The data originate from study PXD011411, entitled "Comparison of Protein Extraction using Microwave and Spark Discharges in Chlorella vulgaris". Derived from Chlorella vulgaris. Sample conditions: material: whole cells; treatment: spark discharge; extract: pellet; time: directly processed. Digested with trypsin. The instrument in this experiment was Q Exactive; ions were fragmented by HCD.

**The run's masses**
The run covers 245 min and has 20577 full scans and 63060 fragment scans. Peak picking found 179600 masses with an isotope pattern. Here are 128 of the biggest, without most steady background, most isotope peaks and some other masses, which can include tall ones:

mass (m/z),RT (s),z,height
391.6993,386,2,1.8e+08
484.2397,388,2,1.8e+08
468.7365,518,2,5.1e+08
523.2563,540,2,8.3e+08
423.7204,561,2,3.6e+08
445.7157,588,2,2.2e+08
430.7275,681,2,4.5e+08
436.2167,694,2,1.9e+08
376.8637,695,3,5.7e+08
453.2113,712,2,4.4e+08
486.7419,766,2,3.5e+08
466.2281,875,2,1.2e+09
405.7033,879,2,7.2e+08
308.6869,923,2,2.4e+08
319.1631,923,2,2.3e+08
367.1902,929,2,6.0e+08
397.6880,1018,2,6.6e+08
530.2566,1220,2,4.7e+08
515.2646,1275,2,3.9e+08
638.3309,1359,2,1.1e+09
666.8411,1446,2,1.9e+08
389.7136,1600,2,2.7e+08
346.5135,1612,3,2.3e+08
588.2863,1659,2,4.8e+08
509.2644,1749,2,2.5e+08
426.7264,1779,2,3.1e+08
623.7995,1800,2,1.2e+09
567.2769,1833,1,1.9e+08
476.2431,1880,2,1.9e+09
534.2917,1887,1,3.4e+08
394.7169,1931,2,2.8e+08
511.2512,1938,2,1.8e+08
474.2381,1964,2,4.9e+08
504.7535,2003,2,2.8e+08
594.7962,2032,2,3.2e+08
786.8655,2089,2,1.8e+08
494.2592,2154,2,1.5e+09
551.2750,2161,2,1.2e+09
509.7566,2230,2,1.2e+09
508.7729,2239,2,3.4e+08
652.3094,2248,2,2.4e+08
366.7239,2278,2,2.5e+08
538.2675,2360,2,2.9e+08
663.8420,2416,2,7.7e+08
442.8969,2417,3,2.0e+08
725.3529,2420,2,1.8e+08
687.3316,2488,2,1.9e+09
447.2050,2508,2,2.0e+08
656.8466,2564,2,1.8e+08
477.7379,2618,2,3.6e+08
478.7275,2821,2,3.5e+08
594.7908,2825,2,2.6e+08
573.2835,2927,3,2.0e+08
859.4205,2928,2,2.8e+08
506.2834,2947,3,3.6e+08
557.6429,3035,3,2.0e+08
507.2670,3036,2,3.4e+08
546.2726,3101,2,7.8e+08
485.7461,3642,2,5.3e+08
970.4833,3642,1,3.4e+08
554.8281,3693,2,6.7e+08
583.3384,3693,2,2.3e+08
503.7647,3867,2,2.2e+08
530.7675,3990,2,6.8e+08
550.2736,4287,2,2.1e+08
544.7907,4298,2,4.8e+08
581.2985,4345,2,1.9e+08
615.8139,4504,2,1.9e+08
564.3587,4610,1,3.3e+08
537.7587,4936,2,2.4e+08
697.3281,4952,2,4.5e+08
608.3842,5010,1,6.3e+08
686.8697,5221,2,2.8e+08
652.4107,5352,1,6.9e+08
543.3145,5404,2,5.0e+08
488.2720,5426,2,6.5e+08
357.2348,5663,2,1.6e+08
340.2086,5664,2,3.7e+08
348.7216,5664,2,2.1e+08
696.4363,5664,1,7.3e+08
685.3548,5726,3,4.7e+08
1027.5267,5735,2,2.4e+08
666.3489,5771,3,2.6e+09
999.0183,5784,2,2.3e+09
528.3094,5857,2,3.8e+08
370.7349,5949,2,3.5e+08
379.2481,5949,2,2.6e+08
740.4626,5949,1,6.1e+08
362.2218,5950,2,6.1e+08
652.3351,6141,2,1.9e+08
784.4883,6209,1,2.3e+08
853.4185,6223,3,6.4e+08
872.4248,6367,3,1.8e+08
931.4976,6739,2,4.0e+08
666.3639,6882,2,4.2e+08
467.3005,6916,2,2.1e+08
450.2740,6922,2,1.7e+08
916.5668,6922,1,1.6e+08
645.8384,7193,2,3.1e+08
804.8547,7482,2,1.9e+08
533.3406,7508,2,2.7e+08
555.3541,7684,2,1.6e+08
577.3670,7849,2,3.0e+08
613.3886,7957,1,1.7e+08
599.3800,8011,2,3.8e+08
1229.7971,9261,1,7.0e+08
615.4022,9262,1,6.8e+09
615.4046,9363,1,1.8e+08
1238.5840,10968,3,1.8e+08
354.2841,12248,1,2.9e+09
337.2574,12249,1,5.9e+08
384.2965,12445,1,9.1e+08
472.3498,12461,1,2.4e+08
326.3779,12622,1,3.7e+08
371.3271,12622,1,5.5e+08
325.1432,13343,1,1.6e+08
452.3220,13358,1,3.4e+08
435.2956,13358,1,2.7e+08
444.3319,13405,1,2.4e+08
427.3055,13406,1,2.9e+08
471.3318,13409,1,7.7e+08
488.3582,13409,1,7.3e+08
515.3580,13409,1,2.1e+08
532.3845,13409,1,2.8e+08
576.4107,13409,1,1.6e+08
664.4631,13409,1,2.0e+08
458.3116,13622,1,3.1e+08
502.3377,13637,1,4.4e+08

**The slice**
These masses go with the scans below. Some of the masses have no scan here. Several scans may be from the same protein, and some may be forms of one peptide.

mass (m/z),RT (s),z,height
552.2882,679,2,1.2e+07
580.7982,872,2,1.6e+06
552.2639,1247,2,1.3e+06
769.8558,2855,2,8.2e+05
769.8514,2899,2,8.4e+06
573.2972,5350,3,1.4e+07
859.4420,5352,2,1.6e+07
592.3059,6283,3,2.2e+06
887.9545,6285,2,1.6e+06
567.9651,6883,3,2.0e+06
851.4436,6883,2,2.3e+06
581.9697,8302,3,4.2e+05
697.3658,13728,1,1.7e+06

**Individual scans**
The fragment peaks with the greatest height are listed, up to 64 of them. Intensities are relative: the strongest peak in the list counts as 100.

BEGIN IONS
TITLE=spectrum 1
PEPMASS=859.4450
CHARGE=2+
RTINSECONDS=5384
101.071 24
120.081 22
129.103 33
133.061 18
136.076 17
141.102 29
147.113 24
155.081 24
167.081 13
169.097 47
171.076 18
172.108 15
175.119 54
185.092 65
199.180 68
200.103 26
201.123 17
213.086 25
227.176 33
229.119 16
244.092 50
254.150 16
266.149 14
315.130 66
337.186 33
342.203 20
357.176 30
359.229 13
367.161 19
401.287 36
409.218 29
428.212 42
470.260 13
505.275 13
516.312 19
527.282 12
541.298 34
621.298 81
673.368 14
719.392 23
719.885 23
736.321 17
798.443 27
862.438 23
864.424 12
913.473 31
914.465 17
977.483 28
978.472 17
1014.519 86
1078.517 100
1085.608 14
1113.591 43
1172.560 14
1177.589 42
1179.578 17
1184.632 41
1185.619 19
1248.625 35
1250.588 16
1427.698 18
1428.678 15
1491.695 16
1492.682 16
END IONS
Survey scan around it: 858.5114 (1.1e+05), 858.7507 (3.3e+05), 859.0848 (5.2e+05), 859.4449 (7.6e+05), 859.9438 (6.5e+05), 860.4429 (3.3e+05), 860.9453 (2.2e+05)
Fragment ions: [(175.119, "y1"), (401.287, "y3"), (516.312, "y4"), (862.438, "y7"), (977.483, "y8"), (1078.517, "y9"), (1177.589, "y10"), (1248.625, "y11"), (1491.695, "y13"), (227.176, "b2"), (342.203, "b3"), (470.260, "b4"), (541.298, "b5"), (798.443, "y7-CH4SO"), (913.473, "y8-CH4SO"), (1014.519, "y9-CH4SO"), (1113.591, "y10-CH4SO"), (1184.632, "y11-CH4SO"), (199.180, "a2"), (315.130, "internal DQA"), (357.176, "internal LDQ"), (428.212, "internal LDQA"), (101.071, "Imm-Q")]
Best match: ILDQAVTDM(ox)QADLIR
Match confidence: confident

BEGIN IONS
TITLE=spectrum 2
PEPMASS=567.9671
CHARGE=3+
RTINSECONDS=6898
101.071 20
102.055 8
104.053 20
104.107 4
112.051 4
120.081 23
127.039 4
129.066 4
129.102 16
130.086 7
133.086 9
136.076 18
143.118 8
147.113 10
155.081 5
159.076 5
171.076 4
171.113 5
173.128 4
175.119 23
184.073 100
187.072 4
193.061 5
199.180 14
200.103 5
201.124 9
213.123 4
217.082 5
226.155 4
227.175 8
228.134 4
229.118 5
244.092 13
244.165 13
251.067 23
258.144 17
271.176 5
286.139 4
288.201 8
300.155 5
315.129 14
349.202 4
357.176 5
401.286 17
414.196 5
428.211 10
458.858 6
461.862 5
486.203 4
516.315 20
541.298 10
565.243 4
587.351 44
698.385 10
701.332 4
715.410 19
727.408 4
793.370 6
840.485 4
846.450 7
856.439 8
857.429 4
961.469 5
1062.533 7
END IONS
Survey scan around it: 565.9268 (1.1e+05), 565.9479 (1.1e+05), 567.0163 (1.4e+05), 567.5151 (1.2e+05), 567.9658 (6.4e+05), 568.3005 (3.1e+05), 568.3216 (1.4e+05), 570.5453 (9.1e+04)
Compared with scan 1, the neutral mass is about 16.00 Da lighter. Shared peaks include that scan's b2, b5, y1, y3 and y4. Moved by the same mass: that scan's y7 to 846.450, y8 to 961.469, y9 to 1062.533.
Fragment ions: [(175.119, "y1"), (288.201, "y2"), (401.286, "y3"), (516.315, "y4"), (587.351, "y5"), (715.410, "y6"), (846.450, "y7"), (961.469, "y8"), (1062.533, "y9"), (227.175, "b2"), (541.298, "b5"), (856.439, "b8"), (271.176, "y2-NH3"), (698.385, "y6-NH3"), (349.202, "y6-H2O²⁺"), (199.180, "a2"), (300.155, "internal ADL"), (315.129, "internal DQA"), (357.176, "internal LDQ"), (414.196, "internal DQAV"), (428.211, "internal LDQA"), (101.071, "Imm-Q"), (104.053, "Imm-M")]
Best match: ILDQAVTDMQADLIR
Match confidence: confident

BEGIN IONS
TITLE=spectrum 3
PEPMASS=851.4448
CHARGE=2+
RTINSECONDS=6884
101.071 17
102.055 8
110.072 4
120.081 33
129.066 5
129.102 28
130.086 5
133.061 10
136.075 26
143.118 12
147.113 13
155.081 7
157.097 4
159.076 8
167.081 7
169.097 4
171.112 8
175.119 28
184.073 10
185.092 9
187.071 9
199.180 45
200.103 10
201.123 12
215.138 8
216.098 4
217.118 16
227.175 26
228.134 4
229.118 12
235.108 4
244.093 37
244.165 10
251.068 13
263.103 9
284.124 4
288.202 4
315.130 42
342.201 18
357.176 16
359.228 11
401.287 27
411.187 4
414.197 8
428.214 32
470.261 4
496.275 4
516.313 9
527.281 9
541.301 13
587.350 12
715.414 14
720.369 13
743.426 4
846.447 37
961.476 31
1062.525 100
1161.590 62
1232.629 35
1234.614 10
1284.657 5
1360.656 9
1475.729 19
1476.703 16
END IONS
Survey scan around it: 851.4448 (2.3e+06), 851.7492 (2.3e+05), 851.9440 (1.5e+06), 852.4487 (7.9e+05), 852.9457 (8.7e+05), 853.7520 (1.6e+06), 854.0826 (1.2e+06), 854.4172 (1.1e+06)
Same neutral mass as scan 2, in a different charge state and at about the same time. Recurring here: scan 2's y2, y3, y4, y5, y6, y7, y8 and y9.
Fragment ions: [(175.119, "y1"), (288.202, "y2"), (401.287, "y3"), (516.313, "y4"), (587.350, "y5"), (715.414, "y6"), (846.447, "y7"), (961.476, "y8"), (1062.525, "y9"), (1161.590, "y10"), (1232.629, "y11"), (1475.729, "y13"), (227.175, "b2"), (342.201, "b3"), (470.261, "b4"), (541.301, "b5"), (199.180, "a2"), (143.118, "internal AV-CO"), (159.076, "internal AD-CO"), (171.112, "internal AV"), (187.071, "internal AD"), (200.103, "internal QA"), (201.123, "internal VT"), (216.098, "internal DQ-CO"), (229.118, "internal LD"), (244.093, "internal DQ"), (315.130, "internal DQA"), (357.176, "internal LDQ"), (414.197, "internal DQAV"), (428.214, "internal LDQA"), (101.071, "Imm-Q")]
Best match: ILDQAVTDMQADLIR
Match confidence: confident

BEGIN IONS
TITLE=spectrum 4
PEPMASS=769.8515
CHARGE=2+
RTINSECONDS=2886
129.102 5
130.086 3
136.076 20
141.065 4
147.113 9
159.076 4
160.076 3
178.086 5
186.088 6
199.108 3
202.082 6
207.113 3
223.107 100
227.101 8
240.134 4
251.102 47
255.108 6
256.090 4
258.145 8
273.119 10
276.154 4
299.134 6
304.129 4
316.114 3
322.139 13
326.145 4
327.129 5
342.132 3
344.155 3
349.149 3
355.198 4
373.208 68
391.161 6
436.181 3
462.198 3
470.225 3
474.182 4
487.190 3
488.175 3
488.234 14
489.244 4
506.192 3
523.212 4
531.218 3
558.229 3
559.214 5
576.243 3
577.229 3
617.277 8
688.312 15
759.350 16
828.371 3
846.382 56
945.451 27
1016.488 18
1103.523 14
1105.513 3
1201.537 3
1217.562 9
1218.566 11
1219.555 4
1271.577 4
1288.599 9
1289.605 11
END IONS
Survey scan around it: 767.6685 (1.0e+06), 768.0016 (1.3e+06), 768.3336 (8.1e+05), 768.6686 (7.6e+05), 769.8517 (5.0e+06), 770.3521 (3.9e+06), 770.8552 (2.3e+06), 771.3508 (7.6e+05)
Fragment ions: [(147.113, "y1"), (276.154, "y2"), (373.208, "y3"), (488.234, "y4"), (617.277, "y5"), (688.312, "y6"), (759.350, "y7"), (846.382, "y8"), (945.451, "y9"), (1016.488, "y10"), (1103.523, "y11"), (1217.562, "y12"), (1288.599, "y13"), (251.102, "b2"), (322.139, "b3"), (436.181, "b4"), (523.212, "b5"), (129.102, "y1-H2O"), (130.086, "y1-NH3"), (258.145, "y2-H2O"), (355.198, "y3-H2O"), (470.225, "y4-H2O"), (828.371, "y8-H2O"), (1271.577, "y13-NH3"), (304.129, "b3-H2O"), (506.192, "b5-NH3"), (576.243, "b6-H2O"), (577.229, "b6-NH3"), (223.107, "a2"), (141.065, "internal SA-H2O"), (159.076, "internal SA"), (186.088, "internal AN"), (199.108, "internal PE-CO"), (202.082, "internal NS"), (227.101, "internal PE"), (255.108, "internal ANS-H2O"), (273.119, "internal ANS"), (316.114, "internal AED"), (342.132, "internal EDP"), (344.155, "internal ANSA"), (349.149, "internal YAN"), (136.076, "Imm-Y"), (1218.566, "y12+i"), (1289.605, "y13+i")]
Best match: SYANSAVSAAEDPEK
Match confidence: confident

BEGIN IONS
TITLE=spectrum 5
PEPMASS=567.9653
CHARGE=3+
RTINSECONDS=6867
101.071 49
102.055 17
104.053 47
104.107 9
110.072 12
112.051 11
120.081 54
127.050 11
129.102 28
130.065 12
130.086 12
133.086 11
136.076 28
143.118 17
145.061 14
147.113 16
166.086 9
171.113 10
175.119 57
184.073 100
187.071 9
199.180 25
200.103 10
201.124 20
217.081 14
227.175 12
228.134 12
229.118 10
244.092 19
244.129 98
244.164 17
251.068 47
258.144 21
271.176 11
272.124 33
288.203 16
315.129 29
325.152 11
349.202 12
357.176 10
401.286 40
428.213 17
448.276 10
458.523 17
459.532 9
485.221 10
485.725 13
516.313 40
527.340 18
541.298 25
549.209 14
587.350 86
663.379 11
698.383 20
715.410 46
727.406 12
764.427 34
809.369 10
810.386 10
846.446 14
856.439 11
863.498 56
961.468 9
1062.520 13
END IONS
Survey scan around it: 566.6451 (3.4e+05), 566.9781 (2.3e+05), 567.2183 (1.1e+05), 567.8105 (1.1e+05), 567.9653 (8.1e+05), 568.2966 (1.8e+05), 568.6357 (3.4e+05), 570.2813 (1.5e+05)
Same neutral mass as scan 3, in a different charge state and at about the same time. The peaks in common include that scan's y2, y3, y4, y5, y6, y7, y8 and y9.
Fragment ions: [(175.119, "y1"), (288.203, "y2"), (401.286, "y3"), (516.313, "y4"), (587.350, "y5"), (715.410, "y6"), (846.446, "y7"), (961.468, "y8"), (1062.520, "y9"), (227.175, "b2"), (541.298, "b5"), (856.439, "b8"), (271.176, "y2-NH3"), (698.383, "y6-NH3"), (349.202, "y6-H2O²⁺"), (199.180, "a2"), (315.129, "internal DQA"), (357.176, "internal LDQ"), (428.213, "internal LDQA"), (101.071, "Imm-Q"), (104.053, "Imm-M")]
Best match: ILDQAVTDMQADLIR
Match confidence: confident

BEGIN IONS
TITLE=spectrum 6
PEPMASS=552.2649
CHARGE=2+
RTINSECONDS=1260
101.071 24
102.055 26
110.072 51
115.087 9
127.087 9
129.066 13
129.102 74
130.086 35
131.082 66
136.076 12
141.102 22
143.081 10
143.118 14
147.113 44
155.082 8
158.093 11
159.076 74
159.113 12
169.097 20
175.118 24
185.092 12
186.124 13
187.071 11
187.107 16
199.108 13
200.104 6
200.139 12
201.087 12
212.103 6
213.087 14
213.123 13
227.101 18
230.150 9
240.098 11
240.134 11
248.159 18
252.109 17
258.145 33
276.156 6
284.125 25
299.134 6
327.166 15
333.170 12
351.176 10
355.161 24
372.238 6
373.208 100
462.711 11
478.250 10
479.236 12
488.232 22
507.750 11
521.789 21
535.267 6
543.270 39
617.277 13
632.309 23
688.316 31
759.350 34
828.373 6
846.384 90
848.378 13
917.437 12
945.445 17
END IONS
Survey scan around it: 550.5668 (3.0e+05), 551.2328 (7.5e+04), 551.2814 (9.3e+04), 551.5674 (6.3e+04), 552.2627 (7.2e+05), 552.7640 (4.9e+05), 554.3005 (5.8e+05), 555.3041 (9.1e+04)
Compared with scan 4, the neutral mass is about 435.17 Da lighter. Shared peaks include that scan's y2, y3, y4, y5, y6, y7, y8 and y9.
Fragment ions: [(147.113, "y1"), (276.156, "y2"), (373.208, "y3"), (488.232, "y4"), (617.277, "y5"), (688.316, "y6"), (759.350, "y7"), (846.384, "y8"), (945.445, "y9"), (159.076, "b2"), (258.145, "b3"), (828.373, "b9"), (129.102, "y1-H2O"), (130.086, "y1-NH3"), (240.134, "b3-H2O"), (327.166, "b4-H2O"), (131.082, "a2"), (230.150, "a3"), (115.087, "internal AA-CO"), (143.081, "internal AA"), (159.113, "internal VS-CO"), (169.097, "internal VS-H2O"), (185.092, "internal DP-CO"), (187.107, "internal VS"), (199.108, "internal PE-CO"), (201.087, "internal AE"), (213.087, "internal DP"), (227.101, "internal PE"), (102.055, "Imm-E")]
Best match: SAVSAAEDPEK
Match confidence: confident

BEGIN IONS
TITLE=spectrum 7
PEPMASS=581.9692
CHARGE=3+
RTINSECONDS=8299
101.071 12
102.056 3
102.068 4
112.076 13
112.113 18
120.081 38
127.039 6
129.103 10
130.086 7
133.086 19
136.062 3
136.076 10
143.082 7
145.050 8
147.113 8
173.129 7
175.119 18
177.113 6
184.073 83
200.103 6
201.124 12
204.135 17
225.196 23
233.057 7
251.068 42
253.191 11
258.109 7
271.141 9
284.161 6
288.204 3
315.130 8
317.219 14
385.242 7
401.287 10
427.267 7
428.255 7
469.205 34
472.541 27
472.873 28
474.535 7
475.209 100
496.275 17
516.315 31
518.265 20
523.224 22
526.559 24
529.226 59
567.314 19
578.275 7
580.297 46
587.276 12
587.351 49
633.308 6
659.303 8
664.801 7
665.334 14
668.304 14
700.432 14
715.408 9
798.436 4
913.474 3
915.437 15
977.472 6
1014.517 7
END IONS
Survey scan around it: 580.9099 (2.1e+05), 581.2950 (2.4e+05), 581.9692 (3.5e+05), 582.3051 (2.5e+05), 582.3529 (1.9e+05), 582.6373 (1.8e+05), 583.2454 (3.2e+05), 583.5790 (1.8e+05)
Relative to scan 1, the neutral mass is about 26.01 Da heavier. Recurring here: that scan's y1, y3, y4 and y8. Shifted by that mass: scan 1's b2 to 253.191, b4 to 496.275, b5 to 567.314.
Fragment ions: [(175.119, "y1"), (288.204, "y2"), (401.287, "y3"), (516.315, "y4"), (587.351, "y5"), (715.408, "y6"), (977.472, "y8"), (253.191, "b2"), (496.275, "b4"), (567.314, "b5"), (913.474, "y8-CH4SO"), (1014.517, "y9-CH4SO"), (580.297, "y10-H2O²⁺"), (112.113, "a1"), (225.196, "a2"), (315.130, "internal DQA"), (101.071, "Imm-Q")]
Best match: (+26)-ILDQAVTDM(ox)QADLIR
Match confidence: fairly confident

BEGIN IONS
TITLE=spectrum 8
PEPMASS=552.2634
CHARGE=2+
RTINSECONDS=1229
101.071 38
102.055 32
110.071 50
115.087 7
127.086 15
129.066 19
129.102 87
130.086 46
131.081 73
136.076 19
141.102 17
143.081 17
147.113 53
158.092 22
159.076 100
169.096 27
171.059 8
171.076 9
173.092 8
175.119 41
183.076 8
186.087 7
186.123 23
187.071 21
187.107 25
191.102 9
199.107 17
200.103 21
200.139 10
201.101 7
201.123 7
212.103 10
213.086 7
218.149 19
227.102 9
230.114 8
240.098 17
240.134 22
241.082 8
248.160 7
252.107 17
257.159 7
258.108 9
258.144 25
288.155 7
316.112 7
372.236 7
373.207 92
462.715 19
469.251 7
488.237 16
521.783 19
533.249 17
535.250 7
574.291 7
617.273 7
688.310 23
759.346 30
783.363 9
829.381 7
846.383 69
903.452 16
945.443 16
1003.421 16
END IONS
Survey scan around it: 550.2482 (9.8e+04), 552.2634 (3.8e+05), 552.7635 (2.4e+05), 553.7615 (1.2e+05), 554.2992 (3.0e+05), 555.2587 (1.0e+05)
Same precursor as scan 6. Shared peaks include scan 6's y1, y3, y4, y5, y6, y7, y8 and y9.
Fragment ions: [(147.113, "y1"), (373.207, "y3"), (488.237, "y4"), (617.273, "y5"), (688.310, "y6"), (759.346, "y7"), (846.383, "y8"), (945.443, "y9"), (159.076, "b2"), (258.144, "b3"), (129.102, "y1-H2O"), (130.086, "y1-NH3"), (240.134, "b3-H2O"), (131.081, "a2"), (115.087, "internal AA-CO"), (143.081, "internal AA"), (169.096, "internal VS-H2O"), (187.107, "internal VS"), (199.107, "internal PE-CO"), (212.103, "internal SAA-H2O"), (213.086, "internal DP"), (227.102, "internal PE"), (230.114, "internal SAA"), (316.112, "internal AED"), (102.055, "Imm-E")]
Best match: SAVSAAEDPEK
Match confidence: confident

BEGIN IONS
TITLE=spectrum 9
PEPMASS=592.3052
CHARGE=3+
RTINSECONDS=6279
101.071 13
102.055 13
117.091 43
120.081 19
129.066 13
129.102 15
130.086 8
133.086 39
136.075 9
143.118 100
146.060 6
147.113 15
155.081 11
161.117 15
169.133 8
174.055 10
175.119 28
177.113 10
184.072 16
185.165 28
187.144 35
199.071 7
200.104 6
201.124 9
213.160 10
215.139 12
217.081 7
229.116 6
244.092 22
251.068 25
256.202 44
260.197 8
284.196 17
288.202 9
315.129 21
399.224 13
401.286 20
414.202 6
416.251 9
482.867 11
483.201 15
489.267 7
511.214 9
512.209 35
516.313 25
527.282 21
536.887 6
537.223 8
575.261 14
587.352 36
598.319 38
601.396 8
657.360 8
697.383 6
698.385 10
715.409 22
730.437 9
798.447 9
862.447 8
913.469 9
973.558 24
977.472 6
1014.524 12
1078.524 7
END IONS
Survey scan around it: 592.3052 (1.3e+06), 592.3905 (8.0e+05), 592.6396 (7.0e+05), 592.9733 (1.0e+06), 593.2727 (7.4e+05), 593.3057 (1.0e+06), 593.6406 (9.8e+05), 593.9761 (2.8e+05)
Against scan 1, this peptide measures about 57.02 Da heavier. The peaks in common include that scan's y1, y3, y4, y7, y8 and y9. Moved by the same mass: scan 1's b2 to 284.196, b3 to 399.224, b4 to 527.282, b5 to 598.319.
Fragment ions: [(175.119, "y1"), (288.202, "y2"), (401.286, "y3"), (516.313, "y4"), (587.352, "y5"), (715.409, "y6"), (862.447, "y7"), (977.472, "y8"), (1078.524, "y9"), (284.196, "b2"), (399.224, "b3"), (527.282, "b4"), (598.319, "b5"), (697.383, "b6"), (913.469, "b8"), (698.385, "y6-NH3"), (798.447, "y7-CH4SO"), (1014.524, "y9-CH4SO"), (143.118, "a1"), (256.202, "a2"), (199.071, "internal TD-H2O"), (200.104, "internal QA"), (201.124, "internal VT"), (217.081, "internal TD"), (229.116, "internal LD"), (244.092, "internal DQ"), (315.129, "internal DQA"), (101.071, "Imm-Q")]
Best match: (cam)-ILDQAVTDM(ox)QADLIR
Match confidence: leaning

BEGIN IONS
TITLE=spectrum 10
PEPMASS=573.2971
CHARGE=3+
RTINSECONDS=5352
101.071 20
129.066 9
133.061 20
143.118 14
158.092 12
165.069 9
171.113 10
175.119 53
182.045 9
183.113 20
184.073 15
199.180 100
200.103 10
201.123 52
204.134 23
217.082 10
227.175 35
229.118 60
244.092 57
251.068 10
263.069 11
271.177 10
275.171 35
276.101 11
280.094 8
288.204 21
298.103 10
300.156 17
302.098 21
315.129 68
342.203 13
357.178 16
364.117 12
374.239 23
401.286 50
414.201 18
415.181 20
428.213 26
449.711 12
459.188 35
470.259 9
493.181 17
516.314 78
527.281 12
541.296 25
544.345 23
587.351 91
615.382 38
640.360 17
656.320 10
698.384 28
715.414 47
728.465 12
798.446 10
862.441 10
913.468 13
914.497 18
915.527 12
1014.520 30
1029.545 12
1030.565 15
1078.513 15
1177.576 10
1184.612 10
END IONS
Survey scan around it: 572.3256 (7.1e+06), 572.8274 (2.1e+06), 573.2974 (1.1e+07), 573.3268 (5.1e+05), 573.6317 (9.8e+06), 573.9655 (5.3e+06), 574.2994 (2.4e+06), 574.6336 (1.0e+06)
Same neutral mass as scan 1, in a different charge state. Recurring here: scan 1's b4, b5, y1, y3, y4, y7, y9 and y10.
Fragment ions: [(175.119, "y1"), (288.204, "y2"), (401.286, "y3"), (516.314, "y4"), (587.351, "y5"), (715.414, "y6"), (862.441, "y7"), (1078.513, "y9"), (1177.576, "y10"), (227.175, "b2"), (342.203, "b3"), (470.259, "b4"), (541.296, "b5"), (640.360, "b6"), (158.092, "y1-NH3"), (271.177, "y2-NH3"), (698.384, "y6-NH3"), (798.446, "y7-CH4SO"), (913.468, "y8-CH4SO"), (1014.520, "y9-CH4SO"), (199.180, "a2"), (143.118, "internal AV-CO"), (171.113, "internal AV"), (183.113, "internal VT-H2O"), (200.103, "internal QA"), (201.123, "internal VT"), (217.082, "internal TD"), (229.118, "internal LD"), (244.092, "internal DQ"), (263.069, "internal DM(ox)"), (276.101, "internal M(ox)Q"), (300.156, "internal ADL"), (315.129, "internal DQA"), (357.178, "internal LDQ"), (364.117, "internal TDM(ox)"), (428.213, "internal LDQA"), (101.071, "Imm-Q")]
Best match: ILDQAVTDM(ox)QADLIR
Match confidence: confident

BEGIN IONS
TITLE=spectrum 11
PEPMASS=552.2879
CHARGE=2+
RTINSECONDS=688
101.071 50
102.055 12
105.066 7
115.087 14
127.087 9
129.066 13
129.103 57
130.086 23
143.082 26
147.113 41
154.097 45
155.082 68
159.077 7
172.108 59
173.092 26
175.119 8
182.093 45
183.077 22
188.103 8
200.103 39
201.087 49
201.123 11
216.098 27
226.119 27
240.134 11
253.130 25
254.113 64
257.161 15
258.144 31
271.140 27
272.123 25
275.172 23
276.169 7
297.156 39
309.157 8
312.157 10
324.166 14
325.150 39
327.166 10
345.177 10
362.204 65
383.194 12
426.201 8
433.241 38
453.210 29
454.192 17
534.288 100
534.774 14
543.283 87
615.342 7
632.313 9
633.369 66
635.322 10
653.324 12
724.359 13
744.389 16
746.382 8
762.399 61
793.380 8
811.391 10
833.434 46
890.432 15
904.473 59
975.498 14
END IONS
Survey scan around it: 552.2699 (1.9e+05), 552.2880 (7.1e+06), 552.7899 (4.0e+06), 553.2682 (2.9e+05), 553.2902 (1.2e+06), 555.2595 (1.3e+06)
Fragment ions: [(147.113, "y1"), (275.172, "y2"), (362.204, "y3"), (433.241, "y4"), (534.288, "y5"), (762.399, "y7"), (833.434, "y8"), (904.473, "y9"), (200.103, "b2"), (271.140, "b3"), (129.103, "y1-H2O"), (130.086, "y1-NH3"), (257.161, "y2-H2O"), (258.144, "y2-NH3"), (345.177, "y3-NH3"), (615.342, "y6-H2O"), (744.389, "y7-H2O"), (182.093, "b2-H2O"), (183.077, "b2-NH3"), (253.130, "b3-H2O"), (254.113, "b3-NH3"), (324.166, "b4-H2O"), (325.150, "b4-NH3"), (453.210, "b5-H2O"), (454.192, "b5-NH3"), (653.324, "b7-H2O"), (724.359, "b8-H2O"), (811.391, "b9-H2O"), (101.071, "a1"), (172.108, "a2"), (543.283, "parent-H2O²⁺"), (115.087, "internal AA-CO"), (143.082, "internal AA"), (155.082, "internal TA-H2O"), (159.077, "internal AS"), (173.092, "internal TA"), (188.103, "internal SQ-CO"), (201.087, "internal AE"), (201.123, "internal VT"), (216.098, "internal SQ"), (272.123, "internal AAE"), (102.055, "Imm-E")]
Best match: QAAAEVTASQK
Match confidence: confident

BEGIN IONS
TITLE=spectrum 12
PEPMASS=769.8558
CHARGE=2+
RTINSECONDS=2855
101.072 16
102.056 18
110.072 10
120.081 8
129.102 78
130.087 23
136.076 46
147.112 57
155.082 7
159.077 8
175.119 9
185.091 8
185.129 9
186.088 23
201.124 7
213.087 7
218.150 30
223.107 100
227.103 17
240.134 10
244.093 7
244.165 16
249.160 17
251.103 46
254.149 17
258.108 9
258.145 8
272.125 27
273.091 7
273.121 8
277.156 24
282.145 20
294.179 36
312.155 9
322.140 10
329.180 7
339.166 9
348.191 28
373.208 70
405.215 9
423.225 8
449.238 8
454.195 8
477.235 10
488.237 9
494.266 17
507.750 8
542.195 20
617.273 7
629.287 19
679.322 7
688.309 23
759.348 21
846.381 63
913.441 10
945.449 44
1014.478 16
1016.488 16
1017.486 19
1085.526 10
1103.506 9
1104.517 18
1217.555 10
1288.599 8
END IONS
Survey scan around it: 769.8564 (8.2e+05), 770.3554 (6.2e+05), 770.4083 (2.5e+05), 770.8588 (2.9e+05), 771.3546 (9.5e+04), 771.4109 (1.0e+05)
The same precursor as scan 4. Recurring here: that scan's y6, y7, y8, y9, y10, y11, y12 and y13.
Fragment ions: [(147.112, "y1"), (373.208, "y3"), (488.237, "y4"), (617.273, "y5"), (688.309, "y6"), (759.348, "y7"), (846.381, "y8"), (945.449, "y9"), (1016.488, "y10"), (1103.506, "y11"), (1217.555, "y12"), (1288.599, "y13"), (251.103, "b2"), (322.140, "b3"), (129.102, "y1-H2O"), (130.087, "y1-NH3"), (258.145, "y2-H2O"), (1085.526, "y11-H2O"), (223.107, "a2"), (159.077, "internal SA"), (185.091, "internal DP-CO"), (186.088, "internal AN"), (213.087, "internal DP"), (227.103, "internal PE"), (272.125, "internal AAE"), (329.180, "internal AVSA"), (102.056, "Imm-E"), (136.076, "Imm-Y"), (1017.486, "y10+i")]
Best match: SYANSAVSAAEDPEK
Match confidence: fairly confident

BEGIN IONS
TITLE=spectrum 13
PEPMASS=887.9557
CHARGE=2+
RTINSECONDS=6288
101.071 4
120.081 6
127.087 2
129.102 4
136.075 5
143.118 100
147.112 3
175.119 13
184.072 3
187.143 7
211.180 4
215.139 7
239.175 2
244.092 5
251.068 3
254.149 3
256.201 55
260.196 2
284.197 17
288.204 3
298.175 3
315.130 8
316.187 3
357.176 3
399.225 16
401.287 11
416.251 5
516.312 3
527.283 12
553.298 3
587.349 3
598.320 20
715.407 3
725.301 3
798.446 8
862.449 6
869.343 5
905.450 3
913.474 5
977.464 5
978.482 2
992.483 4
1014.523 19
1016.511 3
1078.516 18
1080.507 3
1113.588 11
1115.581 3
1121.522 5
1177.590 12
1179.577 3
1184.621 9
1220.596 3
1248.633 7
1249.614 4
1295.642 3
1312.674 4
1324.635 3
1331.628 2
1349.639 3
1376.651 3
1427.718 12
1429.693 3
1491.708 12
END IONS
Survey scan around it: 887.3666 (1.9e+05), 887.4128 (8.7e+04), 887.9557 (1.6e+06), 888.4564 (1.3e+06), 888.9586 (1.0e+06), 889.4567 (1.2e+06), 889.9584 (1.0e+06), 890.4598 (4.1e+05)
Relative to scan 1, this peptide measures about 57.02 Da heavier. Recurring here: that scan's y3, y4, y7, y8, y9, y10, y11 and y13. Shifted by that mass: that scan's b2 to 284.197, b3 to 399.225, b4 to 527.283, b5 to 598.320.
Fragment ions: [(175.119, "y1"), (288.204, "y2"), (401.287, "y3"), (516.312, "y4"), (587.349, "y5"), (715.407, "y6"), (862.449, "y7"), (977.464, "y8"), (1078.516, "y9"), (1177.590, "y10"), (1248.633, "y11"), (1491.708, "y13"), (284.197, "b2"), (399.225, "b3"), (527.283, "b4"), (598.320, "b5"), (798.446, "b7"), (913.474, "b8"), (1014.523, "y9-CH4SO"), (1113.588, "y10-CH4SO"), (1184.621, "y11-CH4SO"), (1427.718, "y13-CH4SO"), (143.118, "a1"), (256.201, "a2"), (244.092, "internal DQ"), (315.130, "internal DQA"), (357.176, "internal LDQ"), (101.071, "Imm-Q")]
Best match: (cam)-ILDQAVTDM(ox)QADLIR
Match confidence: leaning

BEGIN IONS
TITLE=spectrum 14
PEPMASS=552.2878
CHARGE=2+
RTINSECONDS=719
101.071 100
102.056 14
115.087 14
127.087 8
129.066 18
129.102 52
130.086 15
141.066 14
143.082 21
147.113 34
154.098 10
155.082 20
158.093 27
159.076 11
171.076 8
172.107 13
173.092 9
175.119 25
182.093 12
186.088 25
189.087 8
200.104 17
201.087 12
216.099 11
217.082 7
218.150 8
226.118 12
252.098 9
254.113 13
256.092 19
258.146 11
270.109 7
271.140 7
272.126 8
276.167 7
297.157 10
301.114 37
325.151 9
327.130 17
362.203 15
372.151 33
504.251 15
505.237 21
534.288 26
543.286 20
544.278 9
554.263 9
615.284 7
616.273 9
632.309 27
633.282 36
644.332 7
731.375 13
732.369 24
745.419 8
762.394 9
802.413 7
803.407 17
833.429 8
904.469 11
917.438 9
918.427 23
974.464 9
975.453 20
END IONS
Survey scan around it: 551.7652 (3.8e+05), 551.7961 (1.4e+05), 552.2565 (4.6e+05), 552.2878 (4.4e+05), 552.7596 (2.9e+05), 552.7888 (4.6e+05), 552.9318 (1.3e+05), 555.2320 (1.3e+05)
Same precursor as scan 11. Recurring here: scan 11's b2, b3, y1, y3, y5, y7, y8 and y9.
Fragment ions: [(147.113, "y1"), (362.203, "y3"), (534.288, "y5"), (762.394, "y7"), (833.429, "y8"), (904.469, "y9"), (200.104, "b2"), (271.140, "b3"), (129.102, "y1-H2O"), (130.086, "y1-NH3"), (258.146, "y2-NH3"), (182.093, "b2-H2O"), (254.113, "b3-NH3"), (325.151, "b4-NH3"), (101.071, "a1"), (172.107, "a2"), (543.286, "parent-H2O²⁺"), (272.126, "internal AAE"), (102.056, "Imm-E")]
Best match: QAAAEVTASQK
Match confidence: confident

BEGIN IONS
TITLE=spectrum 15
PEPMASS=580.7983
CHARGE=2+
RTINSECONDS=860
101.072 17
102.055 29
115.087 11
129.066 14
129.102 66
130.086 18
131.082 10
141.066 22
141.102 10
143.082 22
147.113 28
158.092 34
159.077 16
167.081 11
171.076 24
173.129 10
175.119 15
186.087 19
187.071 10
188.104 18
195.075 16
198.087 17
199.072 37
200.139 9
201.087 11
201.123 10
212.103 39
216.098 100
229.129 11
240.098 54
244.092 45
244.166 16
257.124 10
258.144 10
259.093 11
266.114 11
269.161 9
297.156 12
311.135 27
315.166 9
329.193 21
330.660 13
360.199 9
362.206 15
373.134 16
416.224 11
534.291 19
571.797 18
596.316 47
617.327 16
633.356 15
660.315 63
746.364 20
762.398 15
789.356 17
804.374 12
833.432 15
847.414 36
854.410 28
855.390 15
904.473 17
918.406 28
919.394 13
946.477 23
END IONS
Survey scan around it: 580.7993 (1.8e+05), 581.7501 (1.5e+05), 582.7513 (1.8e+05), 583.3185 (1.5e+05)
Relative to scan 11, this peptide measures about 57.02 Da heavier. Recurring here: that scan's y1, y3, y5, y7, y8 and y9. Shifted by that mass: scan 11's b2 to 257.124.
Fragment ions: [(147.113, "y1"), (362.206, "y3"), (534.291, "y5"), (633.356, "y6"), (762.398, "y7"), (833.432, "y8"), (904.473, "y9"), (186.087, "b1"), (257.124, "b2"), (129.102, "y1-H2O"), (130.086, "y1-NH3"), (258.144, "y2-NH3"), (240.098, "b2-NH3"), (311.135, "b3-NH3"), (158.092, "a1"), (229.129, "a2"), (571.797, "parent-H2O²⁺"), (101.072, "Imm-Q"), (102.055, "Imm-E")]
Best match: (cam)-QAAAEVTASQK
Match confidence: leaning

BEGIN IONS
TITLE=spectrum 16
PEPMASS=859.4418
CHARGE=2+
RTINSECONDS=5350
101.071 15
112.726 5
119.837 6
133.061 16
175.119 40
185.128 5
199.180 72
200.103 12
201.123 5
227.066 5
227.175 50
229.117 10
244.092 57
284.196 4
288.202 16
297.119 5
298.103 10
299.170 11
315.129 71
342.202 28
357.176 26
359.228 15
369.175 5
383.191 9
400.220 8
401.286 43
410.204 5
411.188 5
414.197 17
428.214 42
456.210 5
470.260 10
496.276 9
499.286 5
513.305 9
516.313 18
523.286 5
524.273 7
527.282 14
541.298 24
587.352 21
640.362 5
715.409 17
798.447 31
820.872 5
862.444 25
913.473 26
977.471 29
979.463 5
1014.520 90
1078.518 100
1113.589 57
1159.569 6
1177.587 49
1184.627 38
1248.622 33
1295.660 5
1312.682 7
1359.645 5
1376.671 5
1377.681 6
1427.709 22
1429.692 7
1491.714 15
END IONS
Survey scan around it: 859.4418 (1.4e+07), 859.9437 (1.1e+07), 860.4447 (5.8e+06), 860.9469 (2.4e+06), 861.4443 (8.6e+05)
The same neutral mass as scan 10, in a different charge state and at about the same time. Shared peaks include that scan's y2, y3, y4, y5, y6, y7, y9 and y10.
Fragment ions: [(175.119, "y1"), (288.202, "y2"), (401.286, "y3"), (516.313, "y4"), (587.352, "y5"), (715.409, "y6"), (862.444, "y7"), (977.471, "y8"), (1078.518, "y9"), (1177.587, "y10"), (1248.622, "y11"), (1376.671, "y12"), (1491.714, "y13"), (227.175, "b2"), (342.202, "b3"), (470.260, "b4"), (541.298, "b5"), (640.362, "b6"), (499.286, "y4-NH3"), (798.447, "y7-CH4SO"), (913.473, "y8-CH4SO"), (1014.520, "y9-CH4SO"), (1113.589, "y10-CH4SO"), (1159.569, "y10-H2O"), (1184.627, "y11-CH4SO"), (1312.682, "y12-CH4SO"), (1359.645, "y12-NH3"), (1427.709, "y13-CH4SO"), (523.286, "b5-H2O"), (524.273, "b5-NH3"), (199.180, "a2"), (513.305, "a5"), (200.103, "internal QA"), (201.123, "internal VT"), (229.117, "internal LD"), (244.092, "internal DQ"), (299.170, "internal QAV"), (315.129, "internal DQA"), (357.176, "internal LDQ"), (400.220, "internal QAVT"), (414.197, "internal DQAV"), (428.214, "internal LDQA"), (101.071, "Imm-Q"), (1377.681, "y12+i")]
Best match: ILDQAVTDM(ox)QADLIR
Match confidence: confident

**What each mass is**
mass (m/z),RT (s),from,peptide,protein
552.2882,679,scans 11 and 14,QAAAEVTASQK,Membrane-associated 30 kDa chloroplastic (A0A9D4U1Y9)
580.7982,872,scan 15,(cam)-QAAAEVTASQK (uncertain),"Membrane-associated 30 kDa chloroplastic (A0A9D4U1Y9), if the peptide is right"
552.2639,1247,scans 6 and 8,SAVSAAEDPEK,Membrane-associated 30 kDa chloroplastic (A0A9D4U1Y9)
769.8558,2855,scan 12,SYANSAVSAAEDPEK,Membrane-associated 30 kDa chloroplastic (A0A9D4U1Y9)
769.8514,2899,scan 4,SYANSAVSAAEDPEK,Membrane-associated 30 kDa chloroplastic (A0A9D4U1Y9)
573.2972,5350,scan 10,ILDQAVTDM(ox)QADLIR,Membrane-associated 30 kDa chloroplastic (A0A9D4U1Y9)
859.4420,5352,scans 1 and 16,ILDQAVTDM(ox)QADLIR,Membrane-associated 30 kDa chloroplastic (A0A9D4U1Y9)
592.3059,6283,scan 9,(cam)-ILDQAVTDM(ox)QADLIR (uncertain),"Membrane-associated 30 kDa chloroplastic (A0A9D4U1Y9), if the peptide is right"
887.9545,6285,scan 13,(cam)-ILDQAVTDM(ox)QADLIR (uncertain),"Membrane-associated 30 kDa chloroplastic (A0A9D4U1Y9), if the peptide is right"
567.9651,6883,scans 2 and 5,ILDQAVTDMQADLIR,Membrane-associated 30 kDa chloroplastic (A0A9D4U1Y9)
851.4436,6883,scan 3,ILDQAVTDMQADLIR,Membrane-associated 30 kDa chloroplastic (A0A9D4U1Y9)
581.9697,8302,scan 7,(+26)-ILDQAVTDM(ox)QADLIR,Membrane-associated 30 kDa chloroplastic (A0A9D4U1Y9)
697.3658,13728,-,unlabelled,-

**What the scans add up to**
- Scans 1, 2, 3, 4, 5, 6, 7, 8, 10, 11, 12, 14 and 16: 4 peptides of Membrane-associated 30 kDa chloroplastic (D9Q98_001461, A0A9D4U1Y9). These scans cover residues 68-97 and 100-110 of its 307 residues. Scans 9, 13 and 15 may belong here too.